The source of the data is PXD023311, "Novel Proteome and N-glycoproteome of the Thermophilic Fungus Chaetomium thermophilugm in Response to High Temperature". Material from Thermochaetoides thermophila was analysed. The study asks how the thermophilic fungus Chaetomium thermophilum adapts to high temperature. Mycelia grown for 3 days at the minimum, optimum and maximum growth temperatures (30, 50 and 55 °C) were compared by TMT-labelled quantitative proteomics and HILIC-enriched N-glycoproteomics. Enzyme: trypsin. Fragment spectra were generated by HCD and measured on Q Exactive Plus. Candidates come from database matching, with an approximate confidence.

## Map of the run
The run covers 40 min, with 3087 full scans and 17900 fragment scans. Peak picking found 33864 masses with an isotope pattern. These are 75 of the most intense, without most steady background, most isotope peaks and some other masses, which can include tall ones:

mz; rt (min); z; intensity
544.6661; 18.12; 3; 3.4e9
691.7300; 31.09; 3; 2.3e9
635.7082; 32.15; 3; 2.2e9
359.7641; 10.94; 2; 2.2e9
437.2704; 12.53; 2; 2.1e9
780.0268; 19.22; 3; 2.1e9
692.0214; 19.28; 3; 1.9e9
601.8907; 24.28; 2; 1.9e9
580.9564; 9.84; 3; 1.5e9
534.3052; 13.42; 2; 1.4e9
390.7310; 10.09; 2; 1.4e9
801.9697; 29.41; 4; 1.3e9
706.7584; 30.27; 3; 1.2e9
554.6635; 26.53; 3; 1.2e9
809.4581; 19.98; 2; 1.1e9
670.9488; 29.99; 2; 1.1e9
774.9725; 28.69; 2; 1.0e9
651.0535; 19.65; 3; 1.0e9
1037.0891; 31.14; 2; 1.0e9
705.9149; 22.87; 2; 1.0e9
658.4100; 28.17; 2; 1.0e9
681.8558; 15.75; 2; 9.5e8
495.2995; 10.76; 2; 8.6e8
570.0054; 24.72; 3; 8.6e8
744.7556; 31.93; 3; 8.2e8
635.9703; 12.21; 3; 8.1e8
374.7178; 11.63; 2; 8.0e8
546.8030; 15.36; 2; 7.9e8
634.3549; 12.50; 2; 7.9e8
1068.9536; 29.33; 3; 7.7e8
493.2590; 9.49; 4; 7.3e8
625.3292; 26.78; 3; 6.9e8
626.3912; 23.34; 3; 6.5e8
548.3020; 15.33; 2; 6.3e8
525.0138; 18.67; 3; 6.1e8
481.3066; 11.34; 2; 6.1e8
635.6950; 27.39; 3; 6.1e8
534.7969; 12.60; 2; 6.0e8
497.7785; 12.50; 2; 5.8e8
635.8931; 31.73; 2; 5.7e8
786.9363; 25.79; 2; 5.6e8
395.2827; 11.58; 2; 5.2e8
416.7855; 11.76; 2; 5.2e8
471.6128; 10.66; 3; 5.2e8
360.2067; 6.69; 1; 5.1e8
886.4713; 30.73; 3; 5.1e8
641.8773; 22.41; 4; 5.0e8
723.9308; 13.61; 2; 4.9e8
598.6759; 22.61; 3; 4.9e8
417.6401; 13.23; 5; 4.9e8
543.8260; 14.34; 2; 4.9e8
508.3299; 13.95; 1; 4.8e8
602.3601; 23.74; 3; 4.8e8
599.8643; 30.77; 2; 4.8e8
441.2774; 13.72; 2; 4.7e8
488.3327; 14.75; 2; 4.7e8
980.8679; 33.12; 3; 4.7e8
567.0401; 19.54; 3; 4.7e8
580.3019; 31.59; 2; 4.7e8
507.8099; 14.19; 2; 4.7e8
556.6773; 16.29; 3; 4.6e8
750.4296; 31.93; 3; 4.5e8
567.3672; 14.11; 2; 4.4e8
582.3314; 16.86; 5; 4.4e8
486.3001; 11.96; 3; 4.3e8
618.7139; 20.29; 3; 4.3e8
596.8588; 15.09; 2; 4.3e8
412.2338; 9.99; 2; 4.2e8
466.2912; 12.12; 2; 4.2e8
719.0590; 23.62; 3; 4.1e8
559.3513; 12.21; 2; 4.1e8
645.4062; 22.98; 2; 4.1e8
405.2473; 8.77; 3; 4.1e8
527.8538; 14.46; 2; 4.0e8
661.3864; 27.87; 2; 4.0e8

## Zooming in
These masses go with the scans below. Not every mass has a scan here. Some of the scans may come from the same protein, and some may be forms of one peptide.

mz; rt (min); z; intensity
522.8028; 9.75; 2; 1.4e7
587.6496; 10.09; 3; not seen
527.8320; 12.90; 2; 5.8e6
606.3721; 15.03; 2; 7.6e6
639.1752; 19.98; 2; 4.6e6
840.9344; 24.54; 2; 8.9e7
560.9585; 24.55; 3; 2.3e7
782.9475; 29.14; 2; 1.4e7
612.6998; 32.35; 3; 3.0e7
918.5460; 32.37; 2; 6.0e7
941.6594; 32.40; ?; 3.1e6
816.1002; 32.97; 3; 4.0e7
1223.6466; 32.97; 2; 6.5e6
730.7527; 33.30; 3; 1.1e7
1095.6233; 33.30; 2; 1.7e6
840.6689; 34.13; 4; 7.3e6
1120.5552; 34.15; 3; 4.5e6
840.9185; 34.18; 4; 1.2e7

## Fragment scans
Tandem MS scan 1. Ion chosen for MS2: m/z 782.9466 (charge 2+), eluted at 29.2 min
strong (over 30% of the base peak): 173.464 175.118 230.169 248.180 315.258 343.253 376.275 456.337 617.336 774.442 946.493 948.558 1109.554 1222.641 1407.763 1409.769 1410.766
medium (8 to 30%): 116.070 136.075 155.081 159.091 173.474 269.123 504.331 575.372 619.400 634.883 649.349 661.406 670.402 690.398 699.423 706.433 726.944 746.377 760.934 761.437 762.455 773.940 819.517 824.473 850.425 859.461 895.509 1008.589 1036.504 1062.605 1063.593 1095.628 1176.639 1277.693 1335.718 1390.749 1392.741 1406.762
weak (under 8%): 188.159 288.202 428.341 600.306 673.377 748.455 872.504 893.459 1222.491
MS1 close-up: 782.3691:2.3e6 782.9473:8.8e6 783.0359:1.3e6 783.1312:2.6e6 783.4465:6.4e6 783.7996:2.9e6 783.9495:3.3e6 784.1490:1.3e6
Assigned peaks: 175.118 [y1 +R] | 288.202 [y2 +I] | 617.336 [y5 +NNT] | 746.377 [y6 +E] | 859.461 [y7 +L] | 946.493 [y8 +S] | 1109.554 [y9 +Y] | 1222.641 [y10 +L] | 343.253 [b1 +[TMT6plex]-L] | 456.337 [b2 +L] | 619.400 [b3 +Y] | 706.433 [b4 +S] | 819.517 [b5 +L] | 948.558 [b6 +E] | 1062.605 [b7 +N] | 1176.639 [b8 +N] | 1277.693 [b9 +T] | 600.306 [y5-NH3] | 315.258 [a1] | 428.341 [a2] | 773.940 [precursor-H2O++] | 136.075 [Imm-Y] | 230.169 [tag ion] | 774.442 [precursor-H2O++ M+1]
Candidate: [TMT6plex]-LLYSLENNTIR
Confidence: 0.99

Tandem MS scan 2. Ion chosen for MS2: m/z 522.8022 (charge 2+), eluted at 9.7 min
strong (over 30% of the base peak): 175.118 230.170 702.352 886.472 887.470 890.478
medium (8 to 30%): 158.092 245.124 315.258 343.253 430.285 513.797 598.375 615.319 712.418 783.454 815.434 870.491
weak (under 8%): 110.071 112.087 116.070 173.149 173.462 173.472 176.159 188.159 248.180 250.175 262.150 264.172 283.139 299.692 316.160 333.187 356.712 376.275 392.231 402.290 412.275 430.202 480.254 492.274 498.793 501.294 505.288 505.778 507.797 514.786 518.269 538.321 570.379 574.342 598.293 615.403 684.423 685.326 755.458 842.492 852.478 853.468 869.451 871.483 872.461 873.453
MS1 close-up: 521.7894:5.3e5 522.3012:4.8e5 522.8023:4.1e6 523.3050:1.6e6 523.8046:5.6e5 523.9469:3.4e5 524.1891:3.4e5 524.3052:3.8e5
Assigned peaks: 175.118 [y1 +R] | 262.150 [y2 +S] | 333.187 [y3 +A] | 518.269 [y5 +AN] | 615.319 [y6 +P] | 702.352 [y7 +S] | 343.253 [b1 +[TMT6plex]-L] | 430.285 [b2 +S] | 598.375 [b4 +PA] | 712.418 [b5 +N] | 783.454 [b6 +A] | 870.491 [b7 +S] | 158.092 [y1-NH3] | 245.124 [y2-NH3] | 316.160 [y3-NH3] | 430.202 [y4-NH3] | 598.293 [y6-NH3] | 685.326 [y7-NH3] | 412.275 [b2-H2O] | 852.478 [b7-H2O] | 853.468 [b7-NH3] | 315.258 [a1] | 402.290 [a2] | 570.379 [a4] | 684.423 [a5] | 755.458 [a6] | 842.492 [a7] | 513.797 [precursor-H2O++] | 283.139 [internal PAN] | 112.087 [Imm-R-NH3] | 230.170 [tag ion]
Candidate: [TMT6plex]-LSPANASR
Confidence: 0.99

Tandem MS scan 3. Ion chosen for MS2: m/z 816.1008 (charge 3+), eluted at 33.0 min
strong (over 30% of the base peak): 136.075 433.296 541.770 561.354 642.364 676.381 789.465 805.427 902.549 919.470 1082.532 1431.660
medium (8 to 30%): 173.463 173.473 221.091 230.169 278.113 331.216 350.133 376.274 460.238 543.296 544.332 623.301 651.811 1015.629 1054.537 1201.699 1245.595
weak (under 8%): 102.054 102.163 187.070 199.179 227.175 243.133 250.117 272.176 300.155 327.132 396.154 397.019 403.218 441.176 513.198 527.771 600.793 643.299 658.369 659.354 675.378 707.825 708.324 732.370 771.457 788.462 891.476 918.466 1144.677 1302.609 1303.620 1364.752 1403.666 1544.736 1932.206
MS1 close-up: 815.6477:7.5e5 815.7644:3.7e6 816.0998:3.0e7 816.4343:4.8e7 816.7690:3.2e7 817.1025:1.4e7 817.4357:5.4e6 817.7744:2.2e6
Assigned peaks: 376.274 [y1 +K[TMT6plex]] | 433.296 [y2 +G] | 561.354 [y3 +Q] | 676.381 [y4 +D] | 789.465 [y5 +L] | 902.549 [y6 +L] | 1015.629 [y7 +L] | 1144.677 [y8 +E] | 1201.699 [y9 +G] | 1364.752 [y10 +Y] | 331.216 [b1 +[TMT6plex]-T] | 543.296 [b3 +PD] | 642.364 [b4 +V] | 805.427 [b5 +Y] | 919.470 [b6 +N] | 1082.532 [b7 +Y] | 1245.595 [b8 +Y] | 1302.609 [b9 +G] | 1431.660 [b10 +E] | 1544.736 [b11 +L] | 544.332 [y3-NH3] | 658.369 [y4-H2O] | 659.354 [y4-NH3] | 771.457 [y5-H2O] | 891.476 [a6] | 1054.537 [a7] | 1403.666 [a10] | 187.070 [internal GE] | 199.179 [internal LL-CO] | 221.091 [internal YG] | 227.175 [internal LL] | 243.133 [internal EL] | 250.117 [internal YN-CO] | 278.113 [internal YN] | 300.155 [internal GEL] | 327.132 [internal YY] | 350.133 [internal YGE] | 441.176 [internal YNY] | 513.198 [internal YYGE] | 102.054 [Imm-E] | 136.075 [Imm-Y] | 230.169 [tag ion] | 1303.620 [b9 M+1]
Candidate: [TMT6plex]-TPDVYNYYGELLLDQGK[TMT6plex]
Confidence: 0.99

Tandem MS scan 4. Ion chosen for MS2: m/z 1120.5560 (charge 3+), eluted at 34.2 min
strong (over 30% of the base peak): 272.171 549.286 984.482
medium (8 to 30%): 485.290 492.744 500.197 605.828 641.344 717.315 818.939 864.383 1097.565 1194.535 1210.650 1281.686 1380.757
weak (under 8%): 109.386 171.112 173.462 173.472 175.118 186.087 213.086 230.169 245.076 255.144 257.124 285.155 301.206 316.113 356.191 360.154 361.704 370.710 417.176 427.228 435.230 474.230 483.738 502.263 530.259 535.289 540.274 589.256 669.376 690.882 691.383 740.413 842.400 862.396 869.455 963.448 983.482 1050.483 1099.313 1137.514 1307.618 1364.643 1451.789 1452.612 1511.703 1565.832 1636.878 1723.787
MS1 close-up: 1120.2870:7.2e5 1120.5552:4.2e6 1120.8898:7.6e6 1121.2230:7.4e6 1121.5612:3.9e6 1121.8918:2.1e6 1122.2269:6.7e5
Assigned peaks: 175.118 [y1 +R] | 272.171 [y2 +P] | 474.230 [y4 +SD] | 589.256 [y5 +D] | 717.315 [y7 +GA] | 864.383 [y8 +F] | 963.448 [y9 +V] | 1050.483 [y10 +S] | 1137.514 [y11 +S] | 1194.535 [y12 +G] | 1307.618 [y13 +L] | 1364.643 [y14 +G] | 1511.703 [y15 +F] | 1723.787 [y17 +PD] | 862.396 [y17++] | 301.206 [b1 +[TMT6plex]-A] | 485.290 [b3 +PS] | 669.376 [b5 +PS] | 740.413 [b6 +A] | 869.455 [b7 +E] | 984.482 [b8 +D] | 1097.565 [b9 +I] | 1210.650 [b10 +L] | 1281.686 [b11 +A] | 1380.757 [b12 +V] | 1451.789 [b13 +A] | 1565.832 [b14 +N] | 1636.878 [b15 +A] | 255.144 [y2-NH3] | 171.112 [internal AV] | 186.087 [internal AN] | 213.086 [internal PD] | 245.076 [internal ED] | 257.124 [internal ANA] | 285.155 [internal VAN] | 316.113 [internal AED] | 356.191 [internal AVAN] | 360.154 [internal PDF] | 417.176 [internal PDFG] | 500.197 [internal PSAED] | 530.259 [internal PDFGL] | 230.169 [tag ion]
Candidate: [TMT6plex]-APSPSAEDILAVANAPDFGLGSSVFGADSDPR
Confidence: 0.99

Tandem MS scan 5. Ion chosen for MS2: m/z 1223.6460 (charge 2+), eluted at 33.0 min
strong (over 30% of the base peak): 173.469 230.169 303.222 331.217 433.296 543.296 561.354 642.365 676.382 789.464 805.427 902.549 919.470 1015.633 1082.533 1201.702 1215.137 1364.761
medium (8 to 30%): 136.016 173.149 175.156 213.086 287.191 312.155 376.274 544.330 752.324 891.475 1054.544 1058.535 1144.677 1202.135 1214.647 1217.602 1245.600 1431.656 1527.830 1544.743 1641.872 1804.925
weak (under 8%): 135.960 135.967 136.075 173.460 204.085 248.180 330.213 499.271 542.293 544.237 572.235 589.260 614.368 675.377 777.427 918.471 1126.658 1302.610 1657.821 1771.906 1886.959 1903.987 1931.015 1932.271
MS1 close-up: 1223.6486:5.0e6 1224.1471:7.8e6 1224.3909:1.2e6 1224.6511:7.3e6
Same neutral mass as scan 3, in a different charge state and at about the same time. Recurring here: scan 3's y3, y4, y5, y6, y7, y8, y9 and y10.
Assigned peaks: 376.274 [y1 +K[TMT6plex]] | 433.296 [y2 +G] | 561.354 [y3 +Q] | 676.382 [y4 +D] | 789.464 [y5 +L] | 902.549 [y6 +L] | 1015.633 [y7 +L] | 1144.677 [y8 +E] | 1201.702 [y9 +G] | 1364.761 [y10 +Y] | 1527.830 [y11 +Y] | 1641.872 [y12 +N] | 1804.925 [y13 +Y] | 1903.987 [y14 +V] | 1058.535 [y16++ +PD] | 331.217 [b1 +[TMT6plex]-T] | 543.296 [b3 +PD] | 642.365 [b4 +V] | 805.427 [b5 +Y] | 919.470 [b6 +N] | 1082.533 [b7 +Y] | 1245.600 [b8 +Y] | 1302.610 [b9 +G] | 1431.656 [b10 +E] | 1544.743 [b11 +L] | 1657.821 [b12 +L] | 544.330 [y3-NH3] | 1126.658 [y8-H2O] | 1886.959 [y14-NH3] | 303.222 [a1] | 614.368 [a4] | 777.427 [a5] | 891.475 [a6] | 1054.544 [a7] | 1217.602 [a8] | 1214.647 [precursor-H2O++] | 1215.137 [precursor-NH3++] | 213.086 [internal PD] | 312.155 [internal PDV] | 589.260 [internal PDVYN] | 752.324 [internal PDVYNY] | 136.075 [Imm-Y] | 230.169 [tag ion]
Candidate: [TMT6plex]-TPDVYNYYGELLLDQGK[TMT6plex]
Confidence: 0.99

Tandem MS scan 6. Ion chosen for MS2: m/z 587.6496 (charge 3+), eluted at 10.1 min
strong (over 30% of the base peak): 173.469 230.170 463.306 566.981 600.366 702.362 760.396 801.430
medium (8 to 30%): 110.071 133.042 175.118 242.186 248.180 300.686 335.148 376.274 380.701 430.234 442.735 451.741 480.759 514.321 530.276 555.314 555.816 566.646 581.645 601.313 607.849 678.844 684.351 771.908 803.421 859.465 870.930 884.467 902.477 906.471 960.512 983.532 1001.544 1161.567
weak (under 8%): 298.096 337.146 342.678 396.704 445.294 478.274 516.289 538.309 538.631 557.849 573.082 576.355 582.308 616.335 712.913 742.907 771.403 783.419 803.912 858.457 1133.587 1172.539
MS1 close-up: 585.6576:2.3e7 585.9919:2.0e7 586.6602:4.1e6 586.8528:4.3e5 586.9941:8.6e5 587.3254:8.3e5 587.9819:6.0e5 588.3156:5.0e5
Assigned peaks: 376.274 [y1 +K[TMT6plex]] | 463.306 [y2 +S] | 600.366 [y3 +H] | 300.686 [y3++] | 760.396 [y4 +C[Carbamidomethyl]] | 380.701 [y4++] | 859.465 [y5 +V] | 430.234 [y5++] | 960.512 [y6 +T] | 480.759 [y6++] | 616.335 [y9++ +ATV] | 530.276 [b3 +[TMT6plex]-NAD] | 601.313 [b4 +A] | 702.362 [b5 +T] | 801.430 [b6 +V] | 902.477 [b7 +T] | 1001.544 [b8 +V] | 1161.567 [b9 +C[Carbamidomethyl]] | 445.294 [y2-H2O] | 684.351 [b5-H2O] | 783.419 [b6-H2O] | 884.467 [b7-H2O] | 983.532 [b8-H2O] | 1133.587 [a9] | 581.645 [precursor-H2O+++] | 298.096 [internal C[Carbamidomethyl]H] | 110.071 [Imm-H] | 133.042 [Imm-C(cam)] | 230.170 [tag ion]
Candidate: [TMT6plex]-NADATVTVC[Carbamidomethyl]HSK[TMT6plex]
Confidence: 0.99

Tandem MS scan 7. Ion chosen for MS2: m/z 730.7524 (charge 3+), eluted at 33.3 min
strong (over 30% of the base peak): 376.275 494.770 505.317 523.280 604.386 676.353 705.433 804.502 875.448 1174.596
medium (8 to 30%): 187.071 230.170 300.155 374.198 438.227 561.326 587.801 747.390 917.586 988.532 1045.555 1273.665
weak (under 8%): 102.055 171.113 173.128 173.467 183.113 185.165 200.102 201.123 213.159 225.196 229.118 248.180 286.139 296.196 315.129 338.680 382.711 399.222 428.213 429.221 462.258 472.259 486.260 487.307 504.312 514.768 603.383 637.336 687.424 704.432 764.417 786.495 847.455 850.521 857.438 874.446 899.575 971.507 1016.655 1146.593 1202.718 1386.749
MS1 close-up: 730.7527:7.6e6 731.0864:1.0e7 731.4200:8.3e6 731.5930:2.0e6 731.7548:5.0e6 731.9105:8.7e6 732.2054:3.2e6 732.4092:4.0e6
Assigned peaks: 376.275 [y1 +K[TMT6plex]] | 505.317 [y2 +E] | 604.386 [y3 +V] | 705.433 [y4 +T] | 804.502 [y5 +V] | 917.586 [y6 +L] | 1016.655 [y7 +V] | 1202.718 [y9 +GE] | 462.258 [b2 +[TMT6plex]-TM] | 561.326 [b3 +V] | 676.353 [b4 +D] | 747.390 [b5 +A] | 875.448 [b6 +Q] | 988.532 [b7 +L] | 1045.555 [b8 +G] | 1174.596 [b9 +E] | 1273.665 [b10 +V] | 1386.749 [b11 +L] | 487.307 [y2-H2O] | 687.424 [y4-H2O] | 786.495 [y5-H2O] | 899.575 [y6-H2O] | 857.438 [b6-H2O] | 971.507 [b7-NH3] | 847.455 [a6] | 171.113 [internal LG] | 173.128 [internal VT-CO] | 183.113 [internal VT-H2O] | 185.165 [internal VL-CO] | 187.071 [internal DA] | 200.102 [internal AQ] | 201.123 [internal VT] | 213.159 [internal VL] | 229.118 [internal EV] | 286.139 [internal VDA] | 300.155 [internal LGE] | 315.129 [internal DAQ] | 399.222 [internal LGEV] | 428.213 [internal DAQL] | 102.055 [Imm-E] | 230.170 [tag ion]
Candidate: [TMT6plex]-TMVDAQLGEVLVTVEK[TMT6plex]
Confidence: 0.99

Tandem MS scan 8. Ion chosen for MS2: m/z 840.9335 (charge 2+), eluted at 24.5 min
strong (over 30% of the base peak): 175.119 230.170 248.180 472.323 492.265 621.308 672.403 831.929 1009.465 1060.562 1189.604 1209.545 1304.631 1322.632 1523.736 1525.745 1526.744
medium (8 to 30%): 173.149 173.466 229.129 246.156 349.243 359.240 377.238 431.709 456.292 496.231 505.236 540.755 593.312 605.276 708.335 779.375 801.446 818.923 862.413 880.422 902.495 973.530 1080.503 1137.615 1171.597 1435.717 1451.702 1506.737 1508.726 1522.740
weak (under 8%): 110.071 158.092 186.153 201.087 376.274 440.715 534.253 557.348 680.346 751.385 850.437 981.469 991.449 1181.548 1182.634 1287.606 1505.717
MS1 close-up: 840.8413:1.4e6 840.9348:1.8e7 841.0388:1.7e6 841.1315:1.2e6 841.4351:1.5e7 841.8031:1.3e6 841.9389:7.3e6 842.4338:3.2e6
Assigned peaks: 175.119 [y1 +R] | 246.156 [y2 +A] | 359.240 [y3 +I] | 472.323 [y4 +L] | 672.403 [y6 +AE] | 801.446 [y7 +E] | 902.495 [y8 +T] | 973.530 [y9 +A] | 1060.562 [y10 +S] | 1189.604 [y11 +E] | 1304.631 [y12 +D] | 377.238 [b1 +[TMT6plex]-F] | 492.265 [b2 +D] | 621.308 [b3 +E] | 708.335 [b4 +S] | 779.375 [b5 +A] | 880.422 [b6 +T] | 1009.465 [b7 +E] | 1080.503 [b8 +A] | 1209.545 [b9 +E] | 1322.632 [b10 +L] | 1435.717 [b11 +I] | 1506.737 [b12 +A] | 158.092 [y1-NH3] | 229.129 [y2-NH3] | 1171.597 [y11-H2O] | 1287.606 [y12-NH3] | 862.413 [b6-H2O] | 991.449 [b7-H2O] | 349.243 [a1] | 593.312 [a3] | 680.346 [a4] | 751.385 [a5] | 981.469 [a7] | 1181.548 [a9] | 831.929 [precursor-H2O++] | 201.087 [internal EA] | 230.170 [tag ion]
Candidate: [TMT6plex]-FDESATEAELIAR
Confidence: 0.99

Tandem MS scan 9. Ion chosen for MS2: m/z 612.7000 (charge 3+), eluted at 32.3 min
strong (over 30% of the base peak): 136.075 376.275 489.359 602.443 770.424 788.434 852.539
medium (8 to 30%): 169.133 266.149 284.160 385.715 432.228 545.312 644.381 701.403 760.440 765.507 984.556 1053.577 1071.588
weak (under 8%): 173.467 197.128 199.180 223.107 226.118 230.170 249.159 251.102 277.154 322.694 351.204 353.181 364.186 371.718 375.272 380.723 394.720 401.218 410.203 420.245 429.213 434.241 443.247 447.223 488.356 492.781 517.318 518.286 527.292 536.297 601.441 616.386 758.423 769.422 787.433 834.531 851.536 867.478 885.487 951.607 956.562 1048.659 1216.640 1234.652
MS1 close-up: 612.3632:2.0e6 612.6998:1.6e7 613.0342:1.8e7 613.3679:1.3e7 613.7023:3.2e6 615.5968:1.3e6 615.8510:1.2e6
Assigned peaks: 376.275 [y1 +K[TMT6plex]] | 489.359 [y2 +L] | 602.443 [y3 +L] | 765.507 [y4 +Y] | 852.539 [y5 +S] | 951.607 [y6 +V] | 1048.659 [y7 +P] | 432.228 [b2 +[TMT6plex]-SD] | 545.312 [b3 +I] | 644.381 [b4 +V] | 701.403 [b5 +G] | 788.434 [b6 +S] | 885.487 [b7 +P] | 984.556 [b8 +V] | 1071.588 [b9 +S] | 1234.652 [b10 +Y] | 834.531 [y5-H2O] | 770.424 [b6-H2O] | 867.478 [b7-H2O] | 1053.577 [b9-H2O] | 1216.640 [b10-H2O] | 517.318 [a3] | 616.386 [a4] | 760.440 [a6] | 956.562 [a8] | 169.133 [internal PV-CO] | 197.128 [internal PV] | 223.107 [internal SY-CO] | 249.159 [internal YL-CO] | 251.102 [internal SY] | 266.149 [internal SPV-H2O] | 277.154 [internal YL] | 284.160 [internal SPV] | 364.186 [internal SYL] | 447.223 [internal PVSY] | 136.075 [Imm-Y] | 230.170 [tag ion]
Candidate: [TMT6plex]-SDIVGSPVSYLLK[TMT6plex]
Confidence: 0.99

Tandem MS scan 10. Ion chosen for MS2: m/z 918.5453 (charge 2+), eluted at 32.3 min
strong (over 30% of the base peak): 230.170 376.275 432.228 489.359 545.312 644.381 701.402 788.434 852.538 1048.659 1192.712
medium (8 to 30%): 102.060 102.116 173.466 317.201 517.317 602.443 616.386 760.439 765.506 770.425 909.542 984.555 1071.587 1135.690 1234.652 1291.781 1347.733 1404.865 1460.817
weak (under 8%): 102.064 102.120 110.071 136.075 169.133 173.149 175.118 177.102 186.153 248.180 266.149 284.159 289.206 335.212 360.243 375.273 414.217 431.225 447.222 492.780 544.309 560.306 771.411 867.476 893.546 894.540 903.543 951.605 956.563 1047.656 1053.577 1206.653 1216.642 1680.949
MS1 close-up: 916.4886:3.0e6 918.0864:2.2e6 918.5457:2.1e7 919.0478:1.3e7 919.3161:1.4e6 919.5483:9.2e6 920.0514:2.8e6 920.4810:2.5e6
The same neutral mass as scan 9, at another charge and at about the same time. Recurring here: that scan's b10, y1, y2, y3, y4, y5, y6 and y7.
Assigned peaks: 376.275 [y1 +K[TMT6plex]] | 489.359 [y2 +L] | 602.443 [y3 +L] | 765.506 [y4 +Y] | 852.538 [y5 +S] | 951.605 [y6 +V] | 1048.659 [y7 +P] | 1135.690 [y8 +S] | 1192.712 [y9 +G] | 1291.781 [y10 +V] | 1404.865 [y11 +I] | 317.201 [b1 +[TMT6plex]-S] | 432.228 [b2 +D] | 545.312 [b3 +I] | 644.381 [b4 +V] | 701.402 [b5 +G] | 788.434 [b6 +S] | 984.555 [b8 +PV] | 1071.587 [b9 +S] | 1234.652 [b10 +Y] | 1347.733 [b11 +L] | 1460.817 [b12 +L] | 414.217 [b2-H2O] | 770.425 [b6-H2O] | 867.476 [b7-H2O] | 1053.577 [b9-H2O] | 1216.642 [b10-H2O] | 289.206 [a1] | 517.317 [a3] | 616.386 [a4] | 760.439 [a6] | 956.563 [a8] | 1206.653 [a10] | 909.542 [precursor-H2O++] | 266.149 [internal SPV-H2O] | 284.159 [internal SPV] | 447.222 [internal PVSY] | 560.306 [internal PVSYL] | 136.075 [Imm-Y] | 230.170 [tag ion]
Candidate: [TMT6plex]-SDIVGSPVSYLLK[TMT6plex]
Confidence: 0.99

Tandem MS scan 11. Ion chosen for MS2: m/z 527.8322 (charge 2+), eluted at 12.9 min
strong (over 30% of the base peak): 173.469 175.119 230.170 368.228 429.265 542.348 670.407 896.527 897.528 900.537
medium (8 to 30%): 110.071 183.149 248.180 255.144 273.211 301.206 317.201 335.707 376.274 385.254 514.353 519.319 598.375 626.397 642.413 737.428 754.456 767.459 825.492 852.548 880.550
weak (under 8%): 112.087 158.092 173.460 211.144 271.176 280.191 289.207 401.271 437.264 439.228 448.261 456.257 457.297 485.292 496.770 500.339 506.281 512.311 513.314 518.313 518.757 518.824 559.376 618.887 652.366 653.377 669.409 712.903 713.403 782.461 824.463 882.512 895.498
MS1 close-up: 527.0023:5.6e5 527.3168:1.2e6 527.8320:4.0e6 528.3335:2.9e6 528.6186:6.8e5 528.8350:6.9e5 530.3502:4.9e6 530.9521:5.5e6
Assigned peaks: 175.119 [y1 +R] | 385.254 [y3 +PI] | 513.314 [y4 +Q] | 626.397 [y5 +I] | 754.456 [y6 +Q] | 301.206 [b1 +[TMT6plex]-A] | 429.265 [b2 +Q] | 542.348 [b3 +I] | 670.407 [b4 +Q] | 767.459 [b5 +P] | 880.550 [b6 +I] | 158.092 [y1-NH3] | 271.176 [y2-NH3] | 368.228 [y3-NH3] | 737.428 [y6-NH3] | 653.377 [b4-NH3] | 273.211 [a1] | 401.271 [a2] | 514.353 [a3] | 642.413 [a4] | 852.548 [a6] | 518.824 [precursor-H2O++] | 519.319 [precursor-NH3++] | 183.149 [internal PI-CO] | 211.144 [internal PI] | 112.087 [Imm-R-NH3] | 230.170 [tag ion]
Candidate: [TMT6plex]-AQIQPIR
Confidence: 0.99

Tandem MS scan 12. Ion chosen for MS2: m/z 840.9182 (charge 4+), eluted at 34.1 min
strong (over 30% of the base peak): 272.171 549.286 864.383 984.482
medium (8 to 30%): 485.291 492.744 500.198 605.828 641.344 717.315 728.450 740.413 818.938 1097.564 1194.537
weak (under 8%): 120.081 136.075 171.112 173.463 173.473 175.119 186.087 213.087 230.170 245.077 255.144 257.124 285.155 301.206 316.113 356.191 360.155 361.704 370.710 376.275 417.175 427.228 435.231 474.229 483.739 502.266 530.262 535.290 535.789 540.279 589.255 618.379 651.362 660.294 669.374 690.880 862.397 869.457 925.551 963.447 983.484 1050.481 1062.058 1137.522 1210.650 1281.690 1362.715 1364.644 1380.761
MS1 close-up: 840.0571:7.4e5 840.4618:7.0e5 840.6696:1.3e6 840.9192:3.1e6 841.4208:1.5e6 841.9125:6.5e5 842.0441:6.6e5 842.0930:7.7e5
Assigned peaks: 175.119 [y1 +R] | 272.171 [y2 +P] | 474.229 [y4 +SD] | 589.255 [y5 +D] | 660.294 [y6 +A] | 717.315 [y7 +G] | 864.383 [y8 +F] | 963.447 [y9 +V] | 1050.481 [y10 +S] | 1137.522 [y11 +S] | 1194.537 [y12 +G] | 1364.644 [y14 +GL] | 862.397 [y17++ +PDF] | 301.206 [b1 +[TMT6plex]-A] | 485.291 [b3 +PS] | 669.374 [b5 +PS] | 740.413 [b6 +A] | 869.457 [b7 +E] | 984.482 [b8 +D] | 1097.564 [b9 +I] | 1210.650 [b10 +L] | 1281.690 [b11 +A] | 1380.761 [b12 +V] | 255.144 [y2-NH3] | 651.362 [b5-H2O] | 171.112 [internal AV] | 186.087 [internal AN] | 213.087 [internal PD] | 245.077 [internal ED] | 257.124 [internal ANA] | 285.155 [internal VAN] | 316.113 [internal AED] | 356.191 [internal AVAN] | 360.155 [internal PDF] | 417.175 [internal PDFG] | 500.198 [internal PSAED] | 530.262 [internal PDFGL] | 120.081 [Imm-F] | 230.170 [tag ion]
Candidate: [TMT6plex]-APSPSAEDILAVANAPDFGLGSSVFGADSDPR via the M+1 peak
Confidence: 0.98

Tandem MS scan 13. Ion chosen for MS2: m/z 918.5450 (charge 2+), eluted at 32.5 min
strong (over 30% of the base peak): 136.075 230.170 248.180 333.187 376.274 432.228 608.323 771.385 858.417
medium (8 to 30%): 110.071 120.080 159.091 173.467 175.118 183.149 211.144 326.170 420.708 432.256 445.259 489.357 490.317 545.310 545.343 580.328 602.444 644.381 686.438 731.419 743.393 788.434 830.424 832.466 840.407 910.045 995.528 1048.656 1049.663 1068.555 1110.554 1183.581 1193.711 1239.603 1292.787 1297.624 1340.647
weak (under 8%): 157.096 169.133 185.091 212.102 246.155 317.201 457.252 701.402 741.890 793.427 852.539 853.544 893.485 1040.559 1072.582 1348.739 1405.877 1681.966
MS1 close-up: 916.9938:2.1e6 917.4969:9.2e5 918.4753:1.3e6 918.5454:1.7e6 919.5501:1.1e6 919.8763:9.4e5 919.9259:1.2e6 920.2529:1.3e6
Same precursor as scan 10 and at about the same time. The peaks in common include that scan's b4, b5, b6, y1, y2, y3, y5 and y7.
Assigned peaks: 376.274 [y1 +K[TMT6plex]] | 489.357 [y2 +L] | 602.444 [y3 +L] | 852.539 [y5 +SY] | 1048.656 [y7 +PV] | 317.201 [b1 +[TMT6plex]-S] | 432.228 [b2 +D] | 545.310 [b3 +I] | 644.381 [b4 +V] | 701.402 [b5 +G] | 788.434 [b6 +S] | 136.075 [Imm-Y] | 230.170 [tag ion]
Candidate: [TMT6plex]-SDIVGSPVSYLLK[TMT6plex]
Confidence: 0.99

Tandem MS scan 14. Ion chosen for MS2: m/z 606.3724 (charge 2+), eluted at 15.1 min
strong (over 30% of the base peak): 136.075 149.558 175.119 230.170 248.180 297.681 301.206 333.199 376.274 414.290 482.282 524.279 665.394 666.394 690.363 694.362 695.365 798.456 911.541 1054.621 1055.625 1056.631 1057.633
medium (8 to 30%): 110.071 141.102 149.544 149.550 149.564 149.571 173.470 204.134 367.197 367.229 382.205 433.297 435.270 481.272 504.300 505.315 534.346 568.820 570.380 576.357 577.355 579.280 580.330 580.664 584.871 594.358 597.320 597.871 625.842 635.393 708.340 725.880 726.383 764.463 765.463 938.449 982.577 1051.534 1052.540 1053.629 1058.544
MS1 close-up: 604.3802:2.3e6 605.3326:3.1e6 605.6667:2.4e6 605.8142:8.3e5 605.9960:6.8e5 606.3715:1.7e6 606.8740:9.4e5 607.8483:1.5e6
Assigned peaks: 376.274 [y1 +K[TMT6plex]] | 433.297 [y2 +G] | 534.346 [y3 +T] | 635.393 [y4 +T] | 798.456 [y5 +Y] | 911.541 [y6 +I] | 301.206 [b1 +[TMT6plex]-A] | 414.290 [b2 +I] | 577.355 [b3 +Y] | 136.075 [Imm-Y] | 230.170 [tag ion]
Candidate: [TMT6plex]-AIYTTGK[TMT6plex]
Confidence: 0.99
Looks chimeric with: [TMT6plex]-HINAVLAGDPDIGHR (3+, m/z 605.33): 175.119 [y1] | 482.282 [y4] | 594.358 [b3] | 665.394 [b4] | 694.362 [y6] | 764.463 [b5]

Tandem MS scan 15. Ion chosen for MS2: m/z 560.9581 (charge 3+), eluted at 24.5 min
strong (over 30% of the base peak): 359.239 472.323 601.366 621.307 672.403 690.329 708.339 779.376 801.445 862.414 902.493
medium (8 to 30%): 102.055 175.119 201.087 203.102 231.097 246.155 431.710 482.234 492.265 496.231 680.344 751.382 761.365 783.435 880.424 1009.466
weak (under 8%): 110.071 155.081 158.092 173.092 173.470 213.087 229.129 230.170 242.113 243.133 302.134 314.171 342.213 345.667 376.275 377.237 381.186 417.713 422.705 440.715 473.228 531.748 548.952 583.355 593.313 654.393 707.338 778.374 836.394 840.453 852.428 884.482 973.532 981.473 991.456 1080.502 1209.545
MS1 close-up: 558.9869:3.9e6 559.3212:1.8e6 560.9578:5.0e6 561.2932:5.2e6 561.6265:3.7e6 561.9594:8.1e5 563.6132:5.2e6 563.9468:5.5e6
Same neutral mass as scan 8, in a different charge state and at about the same time. The peaks in common include scan 8's y1, y2, y3, y4, y6, y7, y8 and y9.
Assigned peaks: 175.119 [y1 +R] | 246.155 [y2 +A] | 359.239 [y3 +I] | 472.323 [y4 +L] | 601.366 [y5 +E] | 672.403 [y6 +A] | 801.445 [y7 +E] | 902.493 [y8 +T] | 973.532 [y9 +A] | 377.237 [b1 +[TMT6plex]-F] | 492.265 [b2 +D] | 621.307 [b3 +E] | 708.339 [b4 +S] | 779.376 [b5 +A] | 880.424 [b6 +T] | 1009.466 [b7 +E] | 1080.502 [b8 +A] | 1209.545 [b9 +E] | 158.092 [y1-NH3] | 229.129 [y2-NH3] | 342.213 [y3-NH3] | 583.355 [y5-H2O] | 654.393 [y6-H2O] | 783.435 [y7-H2O] | 884.482 [y8-H2O] | 690.329 [b4-H2O] | 761.365 [b5-H2O] | 862.414 [b6-H2O] | 991.456 [b7-H2O] | 593.313 [a3] | 680.344 [a4] | 751.382 [a5] | 852.428 [a6] | 981.473 [a7] | 155.081 [internal AT-H2O] | 173.092 [internal AT] | 201.087 [internal EA] | 203.102 [internal TE-CO] | 213.087 [internal TE-H2O] | 231.097 [internal TE] | 243.133 [internal EL] | 302.134 [internal ATE] | 314.171 [internal AEL] | 102.055 [Imm-E] | 230.170 [tag ion]
Candidate: [TMT6plex]-FDESATEAELIAR
Confidence: 0.99

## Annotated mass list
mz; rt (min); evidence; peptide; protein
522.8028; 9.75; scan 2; [TMT6plex]-LSPANASR; NUP145
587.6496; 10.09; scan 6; [TMT6plex]-NADATVTVC[Carbamidomethyl]HSK[TMT6plex]; C-1-tetrahydrofolate synthase, cytoplasmic (G0S9H4)
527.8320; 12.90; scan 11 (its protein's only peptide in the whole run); [TMT6plex]-AQIQPIR; Cyclin-like domain-containing protein (G0SH78) (rests on one peptide)
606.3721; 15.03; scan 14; [TMT6plex]-AIYTTGK[TMT6plex]; NUP145
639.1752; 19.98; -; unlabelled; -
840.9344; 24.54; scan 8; [TMT6plex]-FDESATEAELIAR; C-1-tetrahydrofolate synthase, cytoplasmic (G0S9H4)
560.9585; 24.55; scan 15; [TMT6plex]-FDESATEAELIAR; C-1-tetrahydrofolate synthase, cytoplasmic (G0S9H4)
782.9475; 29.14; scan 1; [TMT6plex]-LLYSLENNTIR; C-1-tetrahydrofolate synthase, cytoplasmic (G0S9H4)
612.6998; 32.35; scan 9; [TMT6plex]-SDIVGSPVSYLLK[TMT6plex]; C-1-tetrahydrofolate synthase, cytoplasmic (G0S9H4)
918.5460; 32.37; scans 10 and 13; [TMT6plex]-SDIVGSPVSYLLK[TMT6plex]; C-1-tetrahydrofolate synthase, cytoplasmic (G0S9H4)
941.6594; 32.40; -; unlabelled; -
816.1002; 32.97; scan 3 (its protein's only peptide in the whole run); [TMT6plex]-TPDVYNYYGELLLDQGK[TMT6plex]; Mitochondrial import receptor subunit-like protein (G0SE88) (rests on one peptide)
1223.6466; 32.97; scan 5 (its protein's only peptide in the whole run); [TMT6plex]-TPDVYNYYGELLLDQGK[TMT6plex]; Mitochondrial import receptor subunit-like protein (G0SE88) (rests on one peptide)
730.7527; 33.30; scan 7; [TMT6plex]-TMVDAQLGEVLVTVEK[TMT6plex]; aldehyde dehydrogenase (NAD(+)) (G0S195)
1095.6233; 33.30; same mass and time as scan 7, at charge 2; [TMT6plex]-TMVDAQLGEVLVTVEK[TMT6plex]; aldehyde dehydrogenase (NAD(+)) (G0S195)
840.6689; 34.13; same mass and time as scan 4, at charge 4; [TMT6plex]-APSPSAEDILAVANAPDFGLGSSVFGADSDPR; aldehyde dehydrogenase (NAD(+)) (G0S195)
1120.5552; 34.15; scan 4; [TMT6plex]-APSPSAEDILAVANAPDFGLGSSVFGADSDPR; aldehyde dehydrogenase (NAD(+)) (G0S195)
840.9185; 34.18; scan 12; [TMT6plex]-APSPSAEDILAVANAPDFGLGSSVFGADSDPR via the M+1 peak; aldehyde dehydrogenase (NAD(+)) (G0S195)

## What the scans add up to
- Scans 1, 6, 8, 9, 10, 13 and 15: 4 peptides of C-1-tetrahydrofolate synthase, cytoplasmic (CTHT_0045900, G0S9H4, Chaetomium thermophilum). These scans cover residues 205-217, 305-329 and 952-962 of its 1074 residues.
- Scans 2 and 14: 2 peptides of Nucleoporin NUP145 (NUP145, G0SAK3, Chaetomium thermophilum). These scans cover residues 636-643 and 1544-1550 of its 1793 residues.
- Scans 4, 7 and 12: 2 peptides of aldehyde dehydrogenase (NAD(+)) (CTHT_0012800, G0S195, Chaetomium thermophilum). These scans cover residues 159-174 and 465-496 of its 608 residues.